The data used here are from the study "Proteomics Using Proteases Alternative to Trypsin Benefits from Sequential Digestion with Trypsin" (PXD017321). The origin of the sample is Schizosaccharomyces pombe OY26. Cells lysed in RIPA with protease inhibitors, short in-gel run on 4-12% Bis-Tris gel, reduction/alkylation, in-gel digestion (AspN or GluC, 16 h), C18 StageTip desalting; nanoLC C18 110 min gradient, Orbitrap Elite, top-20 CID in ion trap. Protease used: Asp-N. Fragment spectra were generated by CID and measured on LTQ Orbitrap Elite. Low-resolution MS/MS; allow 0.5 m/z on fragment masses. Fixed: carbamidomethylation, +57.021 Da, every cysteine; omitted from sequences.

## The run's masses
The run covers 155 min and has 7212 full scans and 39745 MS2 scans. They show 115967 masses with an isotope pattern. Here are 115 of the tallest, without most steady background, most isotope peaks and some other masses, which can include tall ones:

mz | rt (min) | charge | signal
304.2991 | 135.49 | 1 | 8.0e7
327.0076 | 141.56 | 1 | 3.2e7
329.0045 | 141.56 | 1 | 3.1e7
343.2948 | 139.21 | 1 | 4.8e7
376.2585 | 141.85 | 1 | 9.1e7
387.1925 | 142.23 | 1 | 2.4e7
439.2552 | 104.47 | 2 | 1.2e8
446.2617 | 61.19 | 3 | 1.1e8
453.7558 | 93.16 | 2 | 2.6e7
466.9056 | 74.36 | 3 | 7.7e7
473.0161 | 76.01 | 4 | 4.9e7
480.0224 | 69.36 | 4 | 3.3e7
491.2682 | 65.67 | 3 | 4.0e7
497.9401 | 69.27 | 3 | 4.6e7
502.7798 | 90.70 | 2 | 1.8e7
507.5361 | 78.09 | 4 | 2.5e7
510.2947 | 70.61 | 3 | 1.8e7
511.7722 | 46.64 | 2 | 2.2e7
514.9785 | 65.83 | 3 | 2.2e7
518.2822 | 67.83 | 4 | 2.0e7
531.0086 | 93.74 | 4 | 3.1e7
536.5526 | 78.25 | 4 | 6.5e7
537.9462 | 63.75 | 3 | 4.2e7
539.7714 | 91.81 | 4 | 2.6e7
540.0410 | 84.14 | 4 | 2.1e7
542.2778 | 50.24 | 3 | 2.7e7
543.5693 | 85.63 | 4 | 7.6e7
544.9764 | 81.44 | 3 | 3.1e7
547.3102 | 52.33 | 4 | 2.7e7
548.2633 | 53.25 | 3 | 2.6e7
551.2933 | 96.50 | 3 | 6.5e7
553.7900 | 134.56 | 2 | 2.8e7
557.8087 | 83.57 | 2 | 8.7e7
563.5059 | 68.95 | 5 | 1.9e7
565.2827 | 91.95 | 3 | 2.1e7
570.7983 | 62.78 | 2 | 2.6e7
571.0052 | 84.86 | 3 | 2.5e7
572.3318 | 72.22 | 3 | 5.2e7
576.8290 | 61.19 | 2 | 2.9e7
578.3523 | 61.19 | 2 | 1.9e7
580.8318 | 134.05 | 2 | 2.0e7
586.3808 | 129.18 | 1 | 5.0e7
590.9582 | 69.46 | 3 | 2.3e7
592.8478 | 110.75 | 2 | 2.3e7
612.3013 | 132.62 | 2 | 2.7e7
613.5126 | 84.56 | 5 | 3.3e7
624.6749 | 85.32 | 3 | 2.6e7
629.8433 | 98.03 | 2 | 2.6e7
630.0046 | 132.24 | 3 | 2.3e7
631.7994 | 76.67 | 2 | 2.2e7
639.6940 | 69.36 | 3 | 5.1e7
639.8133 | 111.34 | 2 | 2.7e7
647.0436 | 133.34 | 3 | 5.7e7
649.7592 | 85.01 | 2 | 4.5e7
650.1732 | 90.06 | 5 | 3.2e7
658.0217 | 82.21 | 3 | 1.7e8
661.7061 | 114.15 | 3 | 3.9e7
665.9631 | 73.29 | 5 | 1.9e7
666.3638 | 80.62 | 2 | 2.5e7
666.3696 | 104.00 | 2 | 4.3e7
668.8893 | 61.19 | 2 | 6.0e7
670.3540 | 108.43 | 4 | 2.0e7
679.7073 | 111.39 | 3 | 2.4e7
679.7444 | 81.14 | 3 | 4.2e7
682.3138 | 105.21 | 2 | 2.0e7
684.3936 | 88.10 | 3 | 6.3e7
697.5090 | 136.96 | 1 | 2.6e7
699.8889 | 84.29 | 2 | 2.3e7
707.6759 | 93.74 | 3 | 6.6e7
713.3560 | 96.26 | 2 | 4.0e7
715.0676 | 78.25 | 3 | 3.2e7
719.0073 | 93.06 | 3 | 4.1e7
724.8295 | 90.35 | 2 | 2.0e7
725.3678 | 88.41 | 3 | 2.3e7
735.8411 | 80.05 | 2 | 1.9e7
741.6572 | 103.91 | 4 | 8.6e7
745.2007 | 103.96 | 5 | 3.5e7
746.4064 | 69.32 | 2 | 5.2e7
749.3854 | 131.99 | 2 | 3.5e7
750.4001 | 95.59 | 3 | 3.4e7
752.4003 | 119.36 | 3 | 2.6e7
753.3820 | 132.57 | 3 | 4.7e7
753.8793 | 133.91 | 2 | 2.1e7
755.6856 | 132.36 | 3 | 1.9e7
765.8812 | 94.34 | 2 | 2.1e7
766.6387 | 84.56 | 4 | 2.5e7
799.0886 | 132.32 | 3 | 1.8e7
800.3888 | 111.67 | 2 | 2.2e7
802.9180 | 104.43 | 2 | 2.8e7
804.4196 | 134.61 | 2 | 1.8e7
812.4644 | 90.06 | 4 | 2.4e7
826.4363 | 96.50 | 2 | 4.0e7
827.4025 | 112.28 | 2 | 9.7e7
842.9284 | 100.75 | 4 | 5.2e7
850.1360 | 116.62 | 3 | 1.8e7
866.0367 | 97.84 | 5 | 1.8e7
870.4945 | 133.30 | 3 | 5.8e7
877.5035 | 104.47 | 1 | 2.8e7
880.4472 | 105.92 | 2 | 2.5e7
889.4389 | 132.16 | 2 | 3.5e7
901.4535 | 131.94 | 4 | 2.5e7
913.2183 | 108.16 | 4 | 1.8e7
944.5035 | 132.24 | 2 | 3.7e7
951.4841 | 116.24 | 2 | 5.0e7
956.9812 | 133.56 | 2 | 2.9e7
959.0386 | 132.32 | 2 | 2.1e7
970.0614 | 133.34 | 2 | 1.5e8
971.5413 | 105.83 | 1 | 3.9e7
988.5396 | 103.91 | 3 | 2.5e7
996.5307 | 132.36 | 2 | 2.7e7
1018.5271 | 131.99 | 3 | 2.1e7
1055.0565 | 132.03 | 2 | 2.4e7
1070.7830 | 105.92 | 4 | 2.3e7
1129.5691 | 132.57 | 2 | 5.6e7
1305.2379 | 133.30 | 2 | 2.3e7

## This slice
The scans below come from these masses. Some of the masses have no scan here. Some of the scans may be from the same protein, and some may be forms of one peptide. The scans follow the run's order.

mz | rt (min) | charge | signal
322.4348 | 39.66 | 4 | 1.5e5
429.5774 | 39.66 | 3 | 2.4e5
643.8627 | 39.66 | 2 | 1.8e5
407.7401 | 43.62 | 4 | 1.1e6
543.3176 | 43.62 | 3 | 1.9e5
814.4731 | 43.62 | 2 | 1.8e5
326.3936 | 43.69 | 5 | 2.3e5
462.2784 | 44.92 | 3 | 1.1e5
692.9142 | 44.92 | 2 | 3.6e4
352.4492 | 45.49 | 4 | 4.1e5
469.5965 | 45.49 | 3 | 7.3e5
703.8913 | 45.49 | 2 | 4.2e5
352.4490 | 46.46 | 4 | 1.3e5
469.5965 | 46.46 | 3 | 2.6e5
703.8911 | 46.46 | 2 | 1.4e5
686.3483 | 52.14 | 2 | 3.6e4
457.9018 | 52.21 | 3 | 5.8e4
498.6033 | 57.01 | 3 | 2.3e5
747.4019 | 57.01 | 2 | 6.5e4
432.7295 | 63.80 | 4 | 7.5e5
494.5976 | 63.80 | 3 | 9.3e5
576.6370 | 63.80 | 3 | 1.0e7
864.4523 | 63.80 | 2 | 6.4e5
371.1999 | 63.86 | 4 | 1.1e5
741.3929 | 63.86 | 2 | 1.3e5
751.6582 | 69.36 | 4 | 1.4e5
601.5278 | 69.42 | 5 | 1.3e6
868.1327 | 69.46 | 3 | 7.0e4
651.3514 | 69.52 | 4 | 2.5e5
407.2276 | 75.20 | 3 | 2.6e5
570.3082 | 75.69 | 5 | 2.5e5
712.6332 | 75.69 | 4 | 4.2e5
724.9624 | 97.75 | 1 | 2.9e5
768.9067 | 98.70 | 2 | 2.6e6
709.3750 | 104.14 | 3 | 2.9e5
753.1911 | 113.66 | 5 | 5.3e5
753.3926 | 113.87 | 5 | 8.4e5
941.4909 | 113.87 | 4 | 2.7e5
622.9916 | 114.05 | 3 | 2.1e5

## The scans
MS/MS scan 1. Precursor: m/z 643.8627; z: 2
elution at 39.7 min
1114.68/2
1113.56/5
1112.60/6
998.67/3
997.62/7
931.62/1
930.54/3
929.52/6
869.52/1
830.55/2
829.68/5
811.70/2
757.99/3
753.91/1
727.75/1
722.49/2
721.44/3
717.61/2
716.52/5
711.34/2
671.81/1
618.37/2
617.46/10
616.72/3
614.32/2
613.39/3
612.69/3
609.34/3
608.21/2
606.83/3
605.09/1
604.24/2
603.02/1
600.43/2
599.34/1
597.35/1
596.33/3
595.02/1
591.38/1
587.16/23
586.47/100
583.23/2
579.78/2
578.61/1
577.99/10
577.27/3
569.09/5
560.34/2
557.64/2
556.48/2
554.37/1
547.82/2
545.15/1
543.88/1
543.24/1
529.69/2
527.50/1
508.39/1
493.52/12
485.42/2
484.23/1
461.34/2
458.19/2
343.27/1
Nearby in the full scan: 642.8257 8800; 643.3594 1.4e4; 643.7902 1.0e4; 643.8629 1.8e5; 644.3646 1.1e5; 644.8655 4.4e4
Assignment: DGERLVGVSAKR, probability 99%
Source protein: Iron-sulfur cluster biogenesis chaperone, mitochondrial (ssc1, P22774)
Peak identities: 461.34 = y4; 493.52 = y9²⁺; 560.34 = y5; 586.47 = y11²⁺; 617.46 = y6; 618.37 = y6+i; 716.52 = y7; 717.61 = y7+i; 829.68 = y8; 830.55 = y8+i; 1112.60 = b11; 1113.56 = b11+i

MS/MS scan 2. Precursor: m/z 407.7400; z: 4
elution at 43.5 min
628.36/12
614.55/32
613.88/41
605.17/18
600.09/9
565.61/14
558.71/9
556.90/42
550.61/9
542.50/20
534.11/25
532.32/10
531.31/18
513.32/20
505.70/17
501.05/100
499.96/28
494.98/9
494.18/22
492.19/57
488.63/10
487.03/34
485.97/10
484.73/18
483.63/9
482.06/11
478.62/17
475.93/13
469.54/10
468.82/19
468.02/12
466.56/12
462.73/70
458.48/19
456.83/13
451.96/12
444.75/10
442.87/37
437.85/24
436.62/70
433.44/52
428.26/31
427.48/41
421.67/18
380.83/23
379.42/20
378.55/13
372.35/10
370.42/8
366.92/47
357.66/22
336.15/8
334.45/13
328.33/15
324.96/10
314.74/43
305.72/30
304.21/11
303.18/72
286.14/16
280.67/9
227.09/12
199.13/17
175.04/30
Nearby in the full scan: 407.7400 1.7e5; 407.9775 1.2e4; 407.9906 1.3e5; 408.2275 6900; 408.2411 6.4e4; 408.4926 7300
Assignment: LIGRRFKEPEVQR, probability 99%
Source protein: Iron-sulfur cluster biogenesis chaperone, mitochondrial (ssc1, P22774)
Peak identities: 175.04 = y1; 199.13 = a2; 227.09 = b2; 303.18 = y2; 370.42 = y6-H2O²⁺; 372.35 = b6²⁺; 379.42 = y6²⁺; 436.62 = b7²⁺; 501.05 = b8²⁺; 531.31 = y4; 613.88 = b10²⁺; 628.36 = y5

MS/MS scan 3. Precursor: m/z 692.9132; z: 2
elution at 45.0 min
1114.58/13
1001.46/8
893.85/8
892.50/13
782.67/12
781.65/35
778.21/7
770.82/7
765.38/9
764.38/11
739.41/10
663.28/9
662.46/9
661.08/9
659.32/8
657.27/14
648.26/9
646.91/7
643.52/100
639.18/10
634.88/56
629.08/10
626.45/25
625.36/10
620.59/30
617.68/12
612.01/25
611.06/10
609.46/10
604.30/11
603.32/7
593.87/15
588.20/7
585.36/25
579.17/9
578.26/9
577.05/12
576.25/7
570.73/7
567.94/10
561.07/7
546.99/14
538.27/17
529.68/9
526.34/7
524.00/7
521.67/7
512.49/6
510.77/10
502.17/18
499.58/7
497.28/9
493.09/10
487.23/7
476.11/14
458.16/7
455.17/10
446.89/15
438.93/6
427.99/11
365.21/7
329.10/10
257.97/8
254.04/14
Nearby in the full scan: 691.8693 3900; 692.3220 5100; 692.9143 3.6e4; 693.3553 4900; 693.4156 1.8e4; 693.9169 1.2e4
Assignment: NRLLQRKQMVV, probability 99%
Source protein: Small ribosomal subunit protein eS24A (rps2401, O13784) (or a close relative)
Peak identities: 254.04 = b2-NH3; 458.16 = y4-H2O; 476.11 = y4; 497.28 = b4; 604.30 = y5; 625.36 = b5; 764.38 = b6-NH3; 781.65 = b6; 782.67 = b6+i; 892.50 = b7-NH3; 1001.46 = y8; 1114.58 = y9

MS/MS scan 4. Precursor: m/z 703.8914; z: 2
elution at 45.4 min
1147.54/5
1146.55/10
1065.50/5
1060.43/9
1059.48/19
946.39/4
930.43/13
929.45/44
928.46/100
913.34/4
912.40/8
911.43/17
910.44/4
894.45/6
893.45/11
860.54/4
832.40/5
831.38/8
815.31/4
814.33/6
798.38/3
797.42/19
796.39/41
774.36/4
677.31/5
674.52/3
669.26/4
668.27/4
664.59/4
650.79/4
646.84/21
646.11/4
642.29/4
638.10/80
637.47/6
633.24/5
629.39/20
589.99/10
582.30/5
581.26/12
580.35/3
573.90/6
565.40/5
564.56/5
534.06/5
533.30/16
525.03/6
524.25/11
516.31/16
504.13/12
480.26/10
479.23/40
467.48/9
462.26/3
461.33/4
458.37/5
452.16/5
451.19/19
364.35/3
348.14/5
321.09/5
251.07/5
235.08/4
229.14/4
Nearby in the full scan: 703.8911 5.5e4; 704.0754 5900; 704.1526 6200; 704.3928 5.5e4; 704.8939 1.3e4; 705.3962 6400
Assignment: DILHPGKANISKN, probability 85%; DILHPGKANLSKN, probability 15%
Mass alone cannot separate the I and L versions.
Source protein: Small ribosomal subunit protein eS24A (rps2401, O13784) (or a close relative)
Peak identities, taking the likeliest candidate: 229.14 = b2; 348.14 = y3; 451.19 = a4; 479.23 = b4; 480.26 = b4+i; 524.25 = y10-H2O²⁺; 533.30 = y10²⁺; 589.99 = y11²⁺; 633.24 = b6; 638.10 = b12²⁺; 646.84 = y12²⁺; 774.36 = y7; 831.38 = y8; 832.40 = b8; 910.44 = y9-H2O; 911.43 = y9-NH3; 912.40 = y9-NH3+i; 928.46 = y9; 929.45 = y9+i; 946.39 = b9; 1059.48 = b10; 1060.43 = b10+i; 1065.50 = y10; 1146.55 = b11; 1147.54 = b11+i

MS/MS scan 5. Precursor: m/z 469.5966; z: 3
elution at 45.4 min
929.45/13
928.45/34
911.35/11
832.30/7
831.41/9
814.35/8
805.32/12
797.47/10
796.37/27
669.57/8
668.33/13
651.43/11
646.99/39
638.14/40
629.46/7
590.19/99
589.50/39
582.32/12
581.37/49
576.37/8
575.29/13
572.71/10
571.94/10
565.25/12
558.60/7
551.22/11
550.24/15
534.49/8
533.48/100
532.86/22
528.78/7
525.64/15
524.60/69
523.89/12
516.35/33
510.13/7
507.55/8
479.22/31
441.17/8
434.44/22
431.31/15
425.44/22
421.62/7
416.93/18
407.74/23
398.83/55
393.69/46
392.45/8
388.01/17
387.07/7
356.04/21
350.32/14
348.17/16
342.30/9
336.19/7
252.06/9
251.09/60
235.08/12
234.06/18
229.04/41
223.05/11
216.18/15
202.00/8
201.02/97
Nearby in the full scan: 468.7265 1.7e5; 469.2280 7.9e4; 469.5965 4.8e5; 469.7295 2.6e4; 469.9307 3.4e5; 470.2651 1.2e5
Same neutral mass as scan 4, in a different charge state and at about the same time. Recurring here: scan 4's b2, b4, b12²⁺, y3, y8, y9, y10²⁺ and y11²⁺.
Assignment: DILHPGKANISKN, probability 85%; DILHPGKANLSKN, probability 15%
Mass alone cannot separate the I and L versions.
Source protein: Small ribosomal subunit protein eS24A (rps2401, O13784) (or a close relative)
Peak identities, taking the likeliest candidate: 201.02 = a2; 229.04 = b2; 342.30 = b3; 348.17 = y3; 356.04 = y10³⁺; 393.69 = y11³⁺; 416.93 = b8²⁺; 479.22 = b4; 533.48 = y10²⁺; 575.29 = y5; 590.19 = y11²⁺; 638.14 = b12²⁺; 814.35 = b8-H2O or y8-NH3; 831.41 = y8; 928.45 = y9; 929.45 = y9+i

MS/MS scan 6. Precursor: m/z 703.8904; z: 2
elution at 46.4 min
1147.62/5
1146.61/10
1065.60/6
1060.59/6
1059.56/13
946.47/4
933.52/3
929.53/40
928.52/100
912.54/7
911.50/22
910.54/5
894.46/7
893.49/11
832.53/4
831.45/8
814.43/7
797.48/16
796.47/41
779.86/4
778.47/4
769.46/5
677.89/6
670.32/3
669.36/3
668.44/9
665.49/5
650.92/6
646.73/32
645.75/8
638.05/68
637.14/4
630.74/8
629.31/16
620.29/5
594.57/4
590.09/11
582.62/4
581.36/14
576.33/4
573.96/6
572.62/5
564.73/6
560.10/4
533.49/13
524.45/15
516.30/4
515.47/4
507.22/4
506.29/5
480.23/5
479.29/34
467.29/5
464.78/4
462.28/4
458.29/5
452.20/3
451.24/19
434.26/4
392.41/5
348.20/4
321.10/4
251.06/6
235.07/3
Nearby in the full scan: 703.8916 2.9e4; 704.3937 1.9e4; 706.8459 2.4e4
Same neutral mass as scan 5, in a different charge state. The peaks in common include scan 5's b4, b12²⁺, y3, y8, y9, y10²⁺ and y11²⁺.
Assignment: DILHPGKANISKN, probability 85%; DILHPGKANLSKN, probability 15%
Mass alone cannot separate the I and L versions.
Source protein: Small ribosomal subunit protein eS24A (rps2401, O13784) (or a close relative)
Peak identities, taking the likeliest candidate: 348.20 = y3; 451.24 = a4; 479.29 = b4; 480.23 = b4+i; 524.45 = y10-H2O²⁺; 533.49 = y10²⁺; 576.33 = b5; 590.09 = y11²⁺; 629.31 = y6-NH3; 638.05 = b12²⁺; 646.73 = y12²⁺; 831.45 = y8; 910.54 = y9-H2O; 911.50 = y9-NH3; 912.54 = y9-NH3+i; 928.52 = y9; 929.53 = y9+i; 946.47 = b9; 1059.56 = b10; 1060.59 = b10+i; 1065.60 = y10; 1146.61 = b11; 1147.62 = b11+i

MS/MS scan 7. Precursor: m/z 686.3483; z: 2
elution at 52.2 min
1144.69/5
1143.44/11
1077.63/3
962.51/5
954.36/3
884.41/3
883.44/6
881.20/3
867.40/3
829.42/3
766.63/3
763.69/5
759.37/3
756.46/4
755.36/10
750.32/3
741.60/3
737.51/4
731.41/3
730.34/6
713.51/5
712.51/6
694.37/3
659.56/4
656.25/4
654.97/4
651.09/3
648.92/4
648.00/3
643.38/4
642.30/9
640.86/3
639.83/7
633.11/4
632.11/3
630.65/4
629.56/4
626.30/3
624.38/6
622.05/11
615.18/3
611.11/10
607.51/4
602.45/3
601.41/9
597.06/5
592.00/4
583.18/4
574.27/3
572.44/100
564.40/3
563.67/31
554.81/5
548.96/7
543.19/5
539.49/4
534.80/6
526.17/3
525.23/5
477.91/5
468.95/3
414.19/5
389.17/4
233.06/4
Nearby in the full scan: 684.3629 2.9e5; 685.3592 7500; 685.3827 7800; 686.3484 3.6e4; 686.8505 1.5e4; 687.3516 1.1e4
Assignment: EVPYKIVEHSNG, probability 99%
Source protein: Iron-sulfur cluster biogenesis chaperone, mitochondrial (ssc1, P22774)
Peak identities: 414.19 = y4; 525.23 = y5-H2O; 543.19 = y5; 563.67 = y10-H2O²⁺; 572.44 = y10²⁺; 622.05 = y11²⁺; 642.30 = y6; 643.38 = y6+i; 730.34 = b6; 731.41 = b6+i; 755.36 = y7; 756.46 = y7+i; 829.42 = b7; 883.44 = y8; 884.41 = y8+i; 1077.63 = b9-H2O; 1143.44 = y10

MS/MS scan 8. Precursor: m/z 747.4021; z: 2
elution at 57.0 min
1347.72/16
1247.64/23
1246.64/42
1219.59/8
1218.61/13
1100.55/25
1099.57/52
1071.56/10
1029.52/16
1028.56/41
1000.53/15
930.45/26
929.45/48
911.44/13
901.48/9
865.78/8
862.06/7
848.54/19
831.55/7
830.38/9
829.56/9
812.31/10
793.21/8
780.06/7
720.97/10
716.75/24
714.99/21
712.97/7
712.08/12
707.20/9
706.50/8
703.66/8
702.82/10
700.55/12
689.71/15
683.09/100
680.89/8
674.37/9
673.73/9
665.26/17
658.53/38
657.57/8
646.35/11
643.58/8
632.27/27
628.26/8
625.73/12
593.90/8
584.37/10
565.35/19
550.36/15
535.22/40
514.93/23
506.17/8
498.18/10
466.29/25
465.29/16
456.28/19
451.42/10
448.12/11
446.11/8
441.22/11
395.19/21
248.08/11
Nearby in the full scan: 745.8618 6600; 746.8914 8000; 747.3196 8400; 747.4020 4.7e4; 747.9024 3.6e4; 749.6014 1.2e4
Assignment: EGTRTTPSVVAFTK, probability 99%
Source protein: Iron-sulfur cluster biogenesis chaperone, mitochondrial (ssc1, P22774)
Peak identities: 248.08 = y2; 395.19 = y3; 465.29 = b9²⁺; 466.29 = y4; 514.93 = b10²⁺; 550.36 = b11²⁺; 565.35 = y5; 628.26 = b6-H2O; 646.35 = b6; 683.09 = y13²⁺; 812.31 = b8-H2O; 830.38 = b8; 848.54 = y8; 901.48 = a9; 911.44 = b9-H2O; 929.45 = b9; 930.45 = b9+i; 1000.53 = a10; 1028.56 = b10; 1029.52 = b10+i; 1071.56 = a11; 1099.57 = b11; 1100.55 = b11+i; 1218.61 = a12; 1246.64 = b12; 1247.64 = b12+i; 1347.72 = b13

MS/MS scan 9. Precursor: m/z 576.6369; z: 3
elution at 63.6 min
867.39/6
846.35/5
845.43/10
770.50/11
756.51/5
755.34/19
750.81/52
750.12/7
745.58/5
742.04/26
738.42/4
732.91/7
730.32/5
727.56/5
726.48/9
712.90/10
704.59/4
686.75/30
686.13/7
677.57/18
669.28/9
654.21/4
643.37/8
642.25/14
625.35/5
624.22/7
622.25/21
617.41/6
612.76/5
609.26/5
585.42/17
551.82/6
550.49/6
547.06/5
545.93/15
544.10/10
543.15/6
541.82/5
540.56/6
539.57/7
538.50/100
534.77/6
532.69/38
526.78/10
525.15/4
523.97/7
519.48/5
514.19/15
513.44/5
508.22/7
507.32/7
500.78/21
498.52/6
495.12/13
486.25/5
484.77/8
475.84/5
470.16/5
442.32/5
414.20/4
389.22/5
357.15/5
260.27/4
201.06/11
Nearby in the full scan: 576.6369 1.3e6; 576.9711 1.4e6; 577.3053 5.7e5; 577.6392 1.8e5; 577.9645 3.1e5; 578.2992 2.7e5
Relative to scan 7, the neutral mass is about 356.21 Da heavier. The peaks in common include scan 7's y4, y5, y6, y7 and y11²⁺. Moved by the same mass, divided by the ion's charge: that scan's y10²⁺ to 750.81 (y13²⁺ here).
Assignment: DIKEVPYKIVEHSNG, probability 99%
Source protein: Iron-sulfur cluster biogenesis chaperone, mitochondrial (ssc1, P22774)
Peak identities: 201.06 = a2; 357.15 = b3; 414.20 = y4; 442.32 = y8²⁺; 484.77 = b12³⁺; 486.25 = b4; 500.78 = y13³⁺; 523.97 = y9²⁺; 538.50 = y14³⁺; 543.15 = y5; 544.10 = b9²⁺; 585.42 = b5; 622.25 = y11²⁺; 624.22 = y6-H2O; 642.25 = y6; 643.37 = y6+i; 677.57 = y12-H2O²⁺; 686.75 = y12²⁺; 726.48 = b12²⁺; 750.81 = y13²⁺; 755.34 = y7; 756.51 = y7+i; 845.43 = b7; 846.35 = b7+i

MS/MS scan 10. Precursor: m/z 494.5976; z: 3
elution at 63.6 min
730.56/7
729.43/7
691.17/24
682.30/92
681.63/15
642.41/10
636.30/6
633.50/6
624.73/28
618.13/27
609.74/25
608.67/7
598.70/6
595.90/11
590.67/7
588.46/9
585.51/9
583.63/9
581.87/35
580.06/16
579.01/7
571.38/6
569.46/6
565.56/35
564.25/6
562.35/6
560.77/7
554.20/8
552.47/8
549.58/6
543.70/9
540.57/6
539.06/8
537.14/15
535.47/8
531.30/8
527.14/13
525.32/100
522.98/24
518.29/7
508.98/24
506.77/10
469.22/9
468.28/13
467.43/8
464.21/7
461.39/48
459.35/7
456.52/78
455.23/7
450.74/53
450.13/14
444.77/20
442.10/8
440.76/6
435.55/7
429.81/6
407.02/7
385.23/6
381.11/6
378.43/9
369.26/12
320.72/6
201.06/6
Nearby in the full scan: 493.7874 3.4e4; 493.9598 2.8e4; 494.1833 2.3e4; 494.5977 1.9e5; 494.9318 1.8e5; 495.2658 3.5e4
Assignment: DLREKLGQMYKT, probability 95%
Source protein: Small ribosomal subunit protein eS24A (rps2401, O13784)
Peak identities: 201.06 = a2; 369.26 = b6-H2O²⁺; 378.43 = b6²⁺; 385.23 = b3; 456.52 = y11³⁺; 618.13 = b10²⁺; 642.41 = b5; 682.30 = b11²⁺

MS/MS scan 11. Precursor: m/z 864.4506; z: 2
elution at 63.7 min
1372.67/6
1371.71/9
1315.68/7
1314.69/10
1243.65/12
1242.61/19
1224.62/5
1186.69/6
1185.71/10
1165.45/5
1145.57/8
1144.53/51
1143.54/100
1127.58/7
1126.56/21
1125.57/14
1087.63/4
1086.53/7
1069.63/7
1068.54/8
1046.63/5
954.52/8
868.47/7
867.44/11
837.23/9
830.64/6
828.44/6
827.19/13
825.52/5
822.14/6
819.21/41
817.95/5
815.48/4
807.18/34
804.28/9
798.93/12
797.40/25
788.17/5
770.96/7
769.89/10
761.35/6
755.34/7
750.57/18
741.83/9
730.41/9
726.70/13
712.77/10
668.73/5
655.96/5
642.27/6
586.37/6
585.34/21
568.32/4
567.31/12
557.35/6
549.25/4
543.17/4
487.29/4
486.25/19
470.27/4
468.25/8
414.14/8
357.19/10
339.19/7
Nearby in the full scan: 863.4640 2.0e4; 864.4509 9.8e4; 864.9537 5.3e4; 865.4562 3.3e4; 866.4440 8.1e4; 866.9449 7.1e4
Same neutral mass as scan 9, at another charge and at about the same time. Recurring here: scan 9's b3, b4, b5, y4, y5, y6, y7 and y13²⁺.
Assignment: DIKEVPYKIVEHSNG, probability 99%
Source protein: Iron-sulfur cluster biogenesis chaperone, mitochondrial (ssc1, P22774)
Peak identities: 339.19 = b3-H2O; 357.19 = b3; 414.14 = y4; 468.25 = b4-H2O; 486.25 = b4; 487.29 = b4+i; 543.17 = y5; 557.35 = a5; 567.31 = b5-H2O; 585.34 = b5; 586.37 = b5+i; 642.27 = y6; 750.57 = y13²⁺; 755.34 = y7; 769.89 = b13²⁺; 807.18 = y14²⁺; 1046.63 = y9; 1068.54 = b9-H2O; 1086.53 = b9; 1087.63 = b9+i; 1125.57 = y10-H2O; 1126.56 = y10-NH3; 1127.58 = y10-NH3+i; 1143.54 = y10; 1144.53 = y10+i; 1185.71 = b10; 1186.69 = b10+i; 1224.62 = y11-H2O; 1242.61 = y11; 1243.65 = y11+i; 1314.69 = b11; 1315.68 = b11+i; 1371.71 = y12; 1372.67 = y12+i

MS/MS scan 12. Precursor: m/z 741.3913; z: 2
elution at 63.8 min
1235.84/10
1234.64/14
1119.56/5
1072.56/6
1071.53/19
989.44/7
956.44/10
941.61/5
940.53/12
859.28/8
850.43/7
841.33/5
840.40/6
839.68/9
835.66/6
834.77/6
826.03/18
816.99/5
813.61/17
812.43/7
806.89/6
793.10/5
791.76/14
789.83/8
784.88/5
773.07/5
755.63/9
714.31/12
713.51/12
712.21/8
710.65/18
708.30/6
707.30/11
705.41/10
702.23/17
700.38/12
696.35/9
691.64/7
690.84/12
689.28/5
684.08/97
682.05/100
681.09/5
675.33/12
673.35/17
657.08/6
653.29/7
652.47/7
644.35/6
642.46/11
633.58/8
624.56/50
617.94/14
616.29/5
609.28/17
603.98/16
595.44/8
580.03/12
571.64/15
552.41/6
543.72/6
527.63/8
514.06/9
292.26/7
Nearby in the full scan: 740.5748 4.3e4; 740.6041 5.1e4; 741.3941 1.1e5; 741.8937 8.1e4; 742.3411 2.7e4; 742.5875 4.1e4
Same neutral mass as scan 10, at another charge and at about the same time. Shared peaks include scan 10's b5, b10²⁺ and b11²⁺.
Assignment: DLREKLGQMYKT, probability 99%
Source protein: Small ribosomal subunit protein eS24A (rps2401, O13784)
Peak identities: 514.06 = b4; 617.94 = b10²⁺; 624.56 = b5-H2O; 642.46 = b5; 652.47 = y5-H2O; 653.29 = y5-NH3; 682.05 = b11²⁺; 684.08 = y11²⁺; 755.63 = b6; 812.43 = b7; 840.40 = y7; 940.53 = b8; 941.61 = b8+i; 1071.53 = b9; 1072.56 = b9+i; 1234.64 = b10

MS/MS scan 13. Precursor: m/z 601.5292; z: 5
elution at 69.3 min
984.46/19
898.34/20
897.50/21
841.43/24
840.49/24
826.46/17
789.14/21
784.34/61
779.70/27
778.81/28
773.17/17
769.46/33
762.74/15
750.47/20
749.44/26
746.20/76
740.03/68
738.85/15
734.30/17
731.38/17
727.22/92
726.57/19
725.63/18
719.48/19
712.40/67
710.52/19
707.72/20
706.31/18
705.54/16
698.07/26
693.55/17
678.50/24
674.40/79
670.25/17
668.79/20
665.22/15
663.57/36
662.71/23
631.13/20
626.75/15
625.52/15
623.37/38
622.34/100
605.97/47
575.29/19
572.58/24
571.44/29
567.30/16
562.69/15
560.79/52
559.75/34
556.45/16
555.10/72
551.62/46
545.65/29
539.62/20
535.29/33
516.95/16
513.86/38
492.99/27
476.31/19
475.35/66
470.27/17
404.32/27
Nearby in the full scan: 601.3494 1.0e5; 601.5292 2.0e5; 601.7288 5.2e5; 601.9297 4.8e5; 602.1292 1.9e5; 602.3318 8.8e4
Assignment: DGERLVGVSAKRQAVINPENTFFATKR, probability 99%
Source protein: Iron-sulfur cluster biogenesis chaperone, mitochondrial (ssc1, P22774)
Peak identities: 404.32 = y3; 475.35 = y4; 476.31 = y4+i; 492.99 = b10²⁺ or y8²⁺; 560.79 = b16³⁺; 605.97 = y10²⁺; 622.34 = y5; 623.37 = y5+i; 674.40 = y17³⁺ or b19³⁺; 712.40 = b20³⁺; 769.46 = y6; 784.34 = b15²⁺; 826.46 = b8; 840.49 = b16²⁺; 897.50 = b17²⁺; 984.46 = y8 or b10

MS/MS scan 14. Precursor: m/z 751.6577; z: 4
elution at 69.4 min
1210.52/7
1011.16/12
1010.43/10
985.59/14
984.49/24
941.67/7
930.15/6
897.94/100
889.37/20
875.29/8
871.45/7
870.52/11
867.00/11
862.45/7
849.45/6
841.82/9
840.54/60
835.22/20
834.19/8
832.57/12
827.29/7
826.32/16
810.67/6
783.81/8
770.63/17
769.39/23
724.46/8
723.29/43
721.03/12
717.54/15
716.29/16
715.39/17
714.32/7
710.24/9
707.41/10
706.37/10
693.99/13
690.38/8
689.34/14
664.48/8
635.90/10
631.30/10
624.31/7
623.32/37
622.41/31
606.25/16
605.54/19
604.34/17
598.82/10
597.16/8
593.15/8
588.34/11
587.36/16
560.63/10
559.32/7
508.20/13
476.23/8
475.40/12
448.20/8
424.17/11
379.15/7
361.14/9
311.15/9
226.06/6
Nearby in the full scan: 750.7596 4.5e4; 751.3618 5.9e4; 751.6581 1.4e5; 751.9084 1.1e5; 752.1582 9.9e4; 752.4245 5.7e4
Same neutral mass as scan 13, in a different charge state and at about the same time. Shared peaks include scan 13's b8, b16²⁺, b16³⁺, b17²⁺, y4, y5 and y6.
Assignment: DGERLVGVSAKRQAVINPENTFFATKR, probability 99%
Source protein: Iron-sulfur cluster biogenesis chaperone, mitochondrial (ssc1, P22774)
Peak identities: 475.40 = y4; 560.63 = b16³⁺; 598.82 = b17³⁺; 604.34 = y5-H2O; 622.41 = y5; 631.30 = b18³⁺ or y16³⁺; 769.39 = y6; 783.81 = b15²⁺; 826.32 = b8; 827.29 = b8+i; 840.54 = b16²⁺; 849.45 = y23³⁺; 870.52 = y7; 871.45 = y7+i; 897.94 = b17²⁺; 984.49 = y8 or b10; 1010.43 = b19²⁺ or y17²⁺; 1210.52 = y10

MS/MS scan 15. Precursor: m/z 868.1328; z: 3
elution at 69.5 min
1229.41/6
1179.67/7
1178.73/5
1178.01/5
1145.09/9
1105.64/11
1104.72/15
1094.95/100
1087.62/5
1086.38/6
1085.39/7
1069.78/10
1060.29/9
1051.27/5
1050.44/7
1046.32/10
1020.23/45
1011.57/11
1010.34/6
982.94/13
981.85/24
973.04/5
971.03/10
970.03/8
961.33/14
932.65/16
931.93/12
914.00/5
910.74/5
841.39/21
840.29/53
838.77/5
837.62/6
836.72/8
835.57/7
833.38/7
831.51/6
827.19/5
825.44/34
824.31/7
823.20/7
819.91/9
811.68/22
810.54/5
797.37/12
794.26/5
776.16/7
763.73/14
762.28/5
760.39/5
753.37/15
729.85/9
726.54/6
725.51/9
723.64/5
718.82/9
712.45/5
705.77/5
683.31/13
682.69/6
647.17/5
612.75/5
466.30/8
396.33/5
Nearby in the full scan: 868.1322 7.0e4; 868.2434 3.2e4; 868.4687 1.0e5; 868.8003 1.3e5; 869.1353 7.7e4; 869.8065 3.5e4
Compared with scan 8, the neutral mass is about 1108.59 Da heavier. Recurring here: scan 8's y4 and y13²⁺. Moved by the same mass, divided by the ion's charge: that scan's b11²⁺ to 1104.72 (b22²⁺ here).
Assignment: EGQTPKVIANAEGTRTTPSVVAFTK, probability 90%
Source protein: Iron-sulfur cluster biogenesis chaperone, mitochondrial (ssc1, P22774)
Peak identities: 466.30 = y4; 683.31 = y13²⁺; 729.85 = y21³⁺; 763.73 = y22³⁺; 825.44 = y24³⁺; 835.57 = b8-H2O; 840.29 = y16²⁺; 931.93 = y18²⁺; 970.03 = b19²⁺; 981.85 = y19²⁺; 1050.44 = y10; 1051.27 = y10+i; 1060.29 = b21-H2O²⁺; 1104.72 = b22²⁺; 1145.09 = y22²⁺

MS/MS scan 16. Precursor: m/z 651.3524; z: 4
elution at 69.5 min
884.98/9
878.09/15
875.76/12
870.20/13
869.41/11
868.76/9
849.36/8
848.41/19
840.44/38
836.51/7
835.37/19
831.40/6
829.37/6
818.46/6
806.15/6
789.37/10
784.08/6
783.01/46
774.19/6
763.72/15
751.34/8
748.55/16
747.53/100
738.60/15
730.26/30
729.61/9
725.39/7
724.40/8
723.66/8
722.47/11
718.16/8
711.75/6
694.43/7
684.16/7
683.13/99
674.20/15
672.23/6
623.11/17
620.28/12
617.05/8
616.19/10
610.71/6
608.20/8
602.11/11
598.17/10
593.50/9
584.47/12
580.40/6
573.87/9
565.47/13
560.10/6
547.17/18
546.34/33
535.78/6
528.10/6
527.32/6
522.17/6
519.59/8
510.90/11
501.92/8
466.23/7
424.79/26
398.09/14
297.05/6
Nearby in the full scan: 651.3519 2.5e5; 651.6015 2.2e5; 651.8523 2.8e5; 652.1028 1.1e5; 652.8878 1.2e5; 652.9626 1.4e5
The same neutral mass as scan 15, in a different charge state and at about the same time. Recurring here: that scan's y4, y13²⁺, y16²⁺ and y22³⁺.
Assignment: EGQTPKVIANAEGTRTTPSVVAFTK, probability 99%
Source protein: Iron-sulfur cluster biogenesis chaperone, mitochondrial (ssc1, P22774)
Peak identities: 297.05 = b3-H2O; 398.09 = b4-H2O; 424.79 = y8²⁺; 466.23 = y4; 565.47 = y5; 620.28 = b12²⁺; 683.13 = y13²⁺; 722.47 = b7-H2O; 747.53 = y14²⁺; 751.34 = y7; 763.72 = y22³⁺; 783.01 = y15²⁺; 835.37 = b8-H2O; 840.44 = y16²⁺; 848.41 = y8; 849.36 = y8+i; 875.76 = y17²⁺; 878.09 = b17²⁺

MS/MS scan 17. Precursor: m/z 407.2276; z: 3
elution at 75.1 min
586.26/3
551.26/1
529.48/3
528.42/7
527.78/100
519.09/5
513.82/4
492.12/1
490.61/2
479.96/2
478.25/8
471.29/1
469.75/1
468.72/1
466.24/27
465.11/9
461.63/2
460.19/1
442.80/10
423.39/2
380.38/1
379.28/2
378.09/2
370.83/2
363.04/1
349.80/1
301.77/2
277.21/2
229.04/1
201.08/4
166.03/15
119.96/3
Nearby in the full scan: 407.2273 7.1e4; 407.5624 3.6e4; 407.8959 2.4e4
Assignment: DKKNDAIVAVF, probability 90%
Source protein: Iron-sulfur cluster biogenesis chaperone, mitochondrial (ssc1, P22774)
Peak identities: 119.96 = immonium F; 166.03 = y1; 442.80 = b8²⁺; 478.25 = b9²⁺; 527.78 = b10²⁺

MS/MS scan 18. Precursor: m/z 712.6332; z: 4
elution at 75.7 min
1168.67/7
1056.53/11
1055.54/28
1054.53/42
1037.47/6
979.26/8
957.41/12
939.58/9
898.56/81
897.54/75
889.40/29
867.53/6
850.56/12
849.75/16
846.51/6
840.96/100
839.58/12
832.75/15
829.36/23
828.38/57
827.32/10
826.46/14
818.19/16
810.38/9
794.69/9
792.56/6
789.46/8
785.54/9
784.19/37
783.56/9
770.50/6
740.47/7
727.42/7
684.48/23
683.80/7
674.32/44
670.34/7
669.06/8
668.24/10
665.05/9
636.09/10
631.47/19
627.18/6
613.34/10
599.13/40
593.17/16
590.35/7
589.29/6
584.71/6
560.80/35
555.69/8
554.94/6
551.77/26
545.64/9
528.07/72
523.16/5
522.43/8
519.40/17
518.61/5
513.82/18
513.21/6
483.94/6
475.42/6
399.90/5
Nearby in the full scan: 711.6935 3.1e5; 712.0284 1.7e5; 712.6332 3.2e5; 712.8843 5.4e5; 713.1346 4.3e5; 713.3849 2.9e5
Relative to scan 14, the neutral mass is about 156.10 Da lighter. Recurring here: that scan's b8, b15²⁺, b16²⁺, b16³⁺, b17²⁺ and b17³⁺. Moved by the same mass: that scan's y6 to 613.34 (y5 here), y10 to 1054.53 (y9 here).
Assignment: DGERLVGVSAKRQAVINPENTFFATK, probability 90%
Source protein: Iron-sulfur cluster biogenesis chaperone, mitochondrial (ssc1, P22774)
Peak identities: 528.07 = y9²⁺; 560.80 = b16³⁺; 599.13 = b17³⁺; 613.34 = y5; 670.34 = b6; 674.32 = b19³⁺; 727.42 = b7; 784.19 = b15²⁺; 810.38 = y7-H2O; 826.46 = b8; 827.32 = b8+i; 828.38 = y7; 829.36 = y7+i; 840.96 = b16²⁺; 849.75 = y23³⁺; 897.54 = b17²⁺; 957.41 = y8; 1037.47 = y9-NH3; 1054.53 = y9; 1055.54 = y9+i; 1168.67 = y10

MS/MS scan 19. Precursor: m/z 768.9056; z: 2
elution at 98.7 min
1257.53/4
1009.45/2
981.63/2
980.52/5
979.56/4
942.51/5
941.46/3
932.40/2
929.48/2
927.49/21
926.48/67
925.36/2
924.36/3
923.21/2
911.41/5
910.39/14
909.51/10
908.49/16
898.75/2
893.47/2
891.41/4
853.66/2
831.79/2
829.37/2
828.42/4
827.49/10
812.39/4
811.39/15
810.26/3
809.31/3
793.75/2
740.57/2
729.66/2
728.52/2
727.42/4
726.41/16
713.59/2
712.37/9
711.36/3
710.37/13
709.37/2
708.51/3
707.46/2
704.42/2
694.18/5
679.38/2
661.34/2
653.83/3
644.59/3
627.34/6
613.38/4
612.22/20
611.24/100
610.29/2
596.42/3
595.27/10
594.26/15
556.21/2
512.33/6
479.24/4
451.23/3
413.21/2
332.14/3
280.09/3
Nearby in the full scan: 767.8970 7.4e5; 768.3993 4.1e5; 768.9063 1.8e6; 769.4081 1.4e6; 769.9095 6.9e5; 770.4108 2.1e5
Assignment: DVKNAVVTVPAYFN, probability 99%
Source protein: Iron-sulfur cluster biogenesis chaperone, mitochondrial (ssc1, P22774)
Peak identities: 280.09 = y2; 594.26 = y5-NH3; 610.29 = b6-NH3; 611.24 = y5; 612.22 = y5+i; 627.34 = b6; 708.51 = b7-H2O; 710.37 = y6; 726.41 = b7; 727.42 = b7+i; 811.39 = y7; 812.39 = y7+i; 827.49 = b8; 828.42 = b8+i; 908.49 = b9-H2O; 910.39 = y8; 911.41 = y8+i; 926.48 = b9; 927.49 = b9+i; 1009.45 = y9; 1257.53 = b12

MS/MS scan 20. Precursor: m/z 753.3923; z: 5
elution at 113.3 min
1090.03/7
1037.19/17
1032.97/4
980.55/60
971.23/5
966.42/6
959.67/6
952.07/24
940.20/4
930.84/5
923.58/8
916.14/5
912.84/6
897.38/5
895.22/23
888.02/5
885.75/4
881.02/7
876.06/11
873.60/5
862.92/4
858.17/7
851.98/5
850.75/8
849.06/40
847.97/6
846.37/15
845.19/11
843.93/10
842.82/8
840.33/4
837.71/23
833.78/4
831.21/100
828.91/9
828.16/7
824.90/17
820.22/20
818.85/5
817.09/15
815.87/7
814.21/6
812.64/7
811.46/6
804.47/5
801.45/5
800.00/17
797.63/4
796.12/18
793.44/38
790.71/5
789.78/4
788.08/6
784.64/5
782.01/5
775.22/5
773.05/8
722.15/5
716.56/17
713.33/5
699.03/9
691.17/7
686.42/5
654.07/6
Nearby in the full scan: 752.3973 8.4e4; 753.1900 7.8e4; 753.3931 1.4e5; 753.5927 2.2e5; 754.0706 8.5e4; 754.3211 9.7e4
Assignment: DAWLEARGKTYSPSQIGGFILSKMR(+0.98)ETASTYLGK, probability 25%; DAWLEARGKTYSPSQIGGFILSKMRETASTYLGK isolated at M+1, probability 5%
A deamidated peptide is hard to tell from a heavier isotope of the unmodified one.
Source protein: Iron-sulfur cluster biogenesis chaperone, mitochondrial (ssc1, P22774), if the peptide is right
Peak identities, taking the likeliest candidate: 793.44 = y14²⁺ or b22³⁺; 796.12 = y22³⁺; 824.90 = y23³⁺; 952.07 = y17²⁺; 980.55 = y18²⁺; 1037.19 = y19²⁺

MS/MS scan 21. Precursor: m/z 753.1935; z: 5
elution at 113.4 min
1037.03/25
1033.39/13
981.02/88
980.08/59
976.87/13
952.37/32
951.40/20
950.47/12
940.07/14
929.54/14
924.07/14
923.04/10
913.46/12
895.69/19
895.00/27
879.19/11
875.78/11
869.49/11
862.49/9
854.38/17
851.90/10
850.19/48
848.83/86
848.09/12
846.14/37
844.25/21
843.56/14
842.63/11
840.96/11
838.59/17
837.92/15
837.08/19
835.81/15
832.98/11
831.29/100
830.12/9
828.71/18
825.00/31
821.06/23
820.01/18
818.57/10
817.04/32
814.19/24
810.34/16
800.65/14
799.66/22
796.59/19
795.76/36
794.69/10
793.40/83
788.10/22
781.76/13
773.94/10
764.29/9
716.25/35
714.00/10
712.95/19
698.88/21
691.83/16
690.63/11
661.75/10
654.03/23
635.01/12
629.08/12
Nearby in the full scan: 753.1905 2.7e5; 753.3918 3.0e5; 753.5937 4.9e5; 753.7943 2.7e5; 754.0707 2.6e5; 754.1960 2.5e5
Assignment: DAWLEARGKTYSPSQIGGFILSKMRETASTYLGK, probability 90%
Source protein: Iron-sulfur cluster biogenesis chaperone, mitochondrial (ssc1, P22774)
Peak identities: 795.76 = y22³⁺; 846.14 = b15²⁺; 980.08 = y18²⁺

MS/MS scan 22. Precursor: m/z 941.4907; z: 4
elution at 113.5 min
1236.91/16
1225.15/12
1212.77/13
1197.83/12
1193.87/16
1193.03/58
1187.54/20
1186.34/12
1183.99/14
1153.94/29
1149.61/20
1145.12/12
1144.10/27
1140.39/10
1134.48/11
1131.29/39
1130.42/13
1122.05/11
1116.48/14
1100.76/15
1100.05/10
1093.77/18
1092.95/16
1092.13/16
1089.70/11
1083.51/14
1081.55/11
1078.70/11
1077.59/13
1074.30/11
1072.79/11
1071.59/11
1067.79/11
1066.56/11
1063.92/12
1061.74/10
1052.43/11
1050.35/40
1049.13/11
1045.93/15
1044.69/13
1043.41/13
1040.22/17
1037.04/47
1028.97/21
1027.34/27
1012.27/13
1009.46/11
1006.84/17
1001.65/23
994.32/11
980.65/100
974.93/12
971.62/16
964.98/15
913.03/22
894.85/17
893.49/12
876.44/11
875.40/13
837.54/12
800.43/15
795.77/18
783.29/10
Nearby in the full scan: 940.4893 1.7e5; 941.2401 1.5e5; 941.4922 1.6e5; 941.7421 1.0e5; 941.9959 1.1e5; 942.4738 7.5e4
Assignment: DAWLEARGKTYSPSQIGGFILSKMRETASTYLGK isolated at M+1, probability 85%
Source protein: Iron-sulfur cluster biogenesis chaperone, mitochondrial (ssc1, P22774)
Peak identities: 1037.04 = y19²⁺; 1050.35 = y29³⁺; 1089.70 = b20²⁺; 1100.76 = y20²⁺; 1144.10 = y21²⁺; 1193.03 = y22²⁺ or y32³⁺

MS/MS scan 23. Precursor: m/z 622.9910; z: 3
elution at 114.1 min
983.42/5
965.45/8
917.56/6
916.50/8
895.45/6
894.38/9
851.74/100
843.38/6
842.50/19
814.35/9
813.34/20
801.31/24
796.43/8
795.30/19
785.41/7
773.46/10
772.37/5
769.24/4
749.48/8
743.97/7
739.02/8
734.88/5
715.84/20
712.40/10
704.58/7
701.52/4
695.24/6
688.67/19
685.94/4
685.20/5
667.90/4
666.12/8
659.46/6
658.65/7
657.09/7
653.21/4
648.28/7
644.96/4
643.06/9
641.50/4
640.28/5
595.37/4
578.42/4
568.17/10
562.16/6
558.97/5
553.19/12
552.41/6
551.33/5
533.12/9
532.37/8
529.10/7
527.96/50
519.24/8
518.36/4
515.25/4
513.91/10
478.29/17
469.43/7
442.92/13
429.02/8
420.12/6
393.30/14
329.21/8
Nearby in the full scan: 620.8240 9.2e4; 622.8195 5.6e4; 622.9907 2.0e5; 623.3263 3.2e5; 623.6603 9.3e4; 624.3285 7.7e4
Against scan 17, the neutral mass is about 647.29 Da heavier. Recurring here: that scan's b8²⁺, b9²⁺ and b10²⁺. Shifted by that mass: that scan's y1 to 813.34 (y8 here).
Assignment: DKKNDAIVAVFDLGGGTF, probability 99%
Source protein: Iron-sulfur cluster biogenesis chaperone, mitochondrial (ssc1, P22774)
Peak identities: 393.30 = b7²⁺; 442.92 = b8²⁺; 478.29 = b9²⁺; 527.96 = b10²⁺; 551.33 = y6; 568.17 = b17³⁺; 648.28 = y7-H2O; 715.84 = b13²⁺; 743.97 = b14²⁺; 772.37 = b15²⁺; 785.41 = b7; 795.30 = y8-H2O; 796.43 = y8-H2O+i; 801.31 = b16²⁺; 813.34 = y8; 814.35 = y8+i; 842.50 = b17-H2O²⁺; 851.74 = b17²⁺; 983.42 = y10

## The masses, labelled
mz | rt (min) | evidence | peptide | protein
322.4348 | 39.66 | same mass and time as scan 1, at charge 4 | DGERLVGVSAKR | ssc1
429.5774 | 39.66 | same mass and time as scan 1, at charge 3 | DGERLVGVSAKR | ssc1
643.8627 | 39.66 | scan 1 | DGERLVGVSAKR | ssc1
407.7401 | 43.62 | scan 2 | LIGRRFKEPEVQR | ssc1
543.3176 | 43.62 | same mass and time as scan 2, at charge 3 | LIGRRFKEPEVQR | ssc1
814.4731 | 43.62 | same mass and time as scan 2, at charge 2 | LIGRRFKEPEVQR | ssc1
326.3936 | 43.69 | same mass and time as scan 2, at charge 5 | LIGRRFKEPEVQR | ssc1
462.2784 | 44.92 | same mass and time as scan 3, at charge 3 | NRLLQRKQMVV | rps2401 (or a close relative)
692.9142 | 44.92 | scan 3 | NRLLQRKQMVV | rps2401 (or a close relative)
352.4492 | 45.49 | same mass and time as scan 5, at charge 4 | DILHPGKANISKN | rps2401 (or a close relative)
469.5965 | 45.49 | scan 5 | DILHPGKANISKN | rps2401 (or a close relative)
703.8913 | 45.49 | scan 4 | DILHPGKANISKN | rps2401 (or a close relative)
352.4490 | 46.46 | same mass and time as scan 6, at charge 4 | DILHPGKANISKN | rps2401 (or a close relative)
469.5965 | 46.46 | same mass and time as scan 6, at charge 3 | DILHPGKANISKN | rps2401 (or a close relative)
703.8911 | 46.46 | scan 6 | DILHPGKANISKN | rps2401 (or a close relative)
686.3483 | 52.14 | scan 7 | EVPYKIVEHSNG | ssc1
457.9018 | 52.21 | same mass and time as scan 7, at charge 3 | EVPYKIVEHSNG | ssc1
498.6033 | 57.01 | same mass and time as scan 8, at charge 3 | EGTRTTPSVVAFTK | ssc1
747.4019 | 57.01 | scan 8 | EGTRTTPSVVAFTK | ssc1
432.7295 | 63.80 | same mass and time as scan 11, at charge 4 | DIKEVPYKIVEHSNG | ssc1
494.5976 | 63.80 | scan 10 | DLREKLGQMYKT | rps2401
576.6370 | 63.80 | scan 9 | DIKEVPYKIVEHSNG | ssc1
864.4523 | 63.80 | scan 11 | DIKEVPYKIVEHSNG | ssc1
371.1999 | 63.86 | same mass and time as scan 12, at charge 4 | DLREKLGQMYKT | rps2401
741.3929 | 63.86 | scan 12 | DLREKLGQMYKT | rps2401
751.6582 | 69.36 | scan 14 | DGERLVGVSAKRQAVINPENTFFATKR | ssc1
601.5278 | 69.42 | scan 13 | DGERLVGVSAKRQAVINPENTFFATKR | ssc1
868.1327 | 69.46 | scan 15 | EGQTPKVIANAEGTRTTPSVVAFTK | ssc1
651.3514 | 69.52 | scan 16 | EGQTPKVIANAEGTRTTPSVVAFTK | ssc1
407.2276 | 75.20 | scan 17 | DKKNDAIVAVF | ssc1
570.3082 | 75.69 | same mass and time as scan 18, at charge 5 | DGERLVGVSAKRQAVINPENTFFATK | ssc1
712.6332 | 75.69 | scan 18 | DGERLVGVSAKRQAVINPENTFFATK | ssc1
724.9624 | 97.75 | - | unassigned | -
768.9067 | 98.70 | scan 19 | DVKNAVVTVPAYFN | ssc1
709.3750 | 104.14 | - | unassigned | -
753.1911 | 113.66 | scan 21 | DAWLEARGKTYSPSQIGGFILSKMRETASTYLGK | ssc1
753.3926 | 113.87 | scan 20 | DAWLEARGKTYSPSQIGGFILSKMR(+0.98)ETASTYLGK (only a guess) | ssc1, if the peptide is right
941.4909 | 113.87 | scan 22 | DAWLEARGKTYSPSQIGGFILSKMRETASTYLGK isolated at M+1 | ssc1
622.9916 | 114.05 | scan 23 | DKKNDAIVAVFDLGGGTF | ssc1

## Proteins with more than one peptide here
- Scans 1, 2, 7, 8, 9, 11, 13, 14, 15, 16, 17, 18, 19, 21, 22 and 23: 12 peptides of Iron-sulfur cluster biogenesis chaperone, mitochondrial (ssc1, P22774). These scans cover residues 68-195 and 230-247 of its 674 residues. Scan 20 may belong here too.
- Scans 3, 4, 5, 6, 10 and 12: 3 peptides of Small ribosomal subunit protein eS24A (rps2401, O13784). These scans cover residues 15-50 of its 134 residues. 2 of the peptides could also come from a close relative.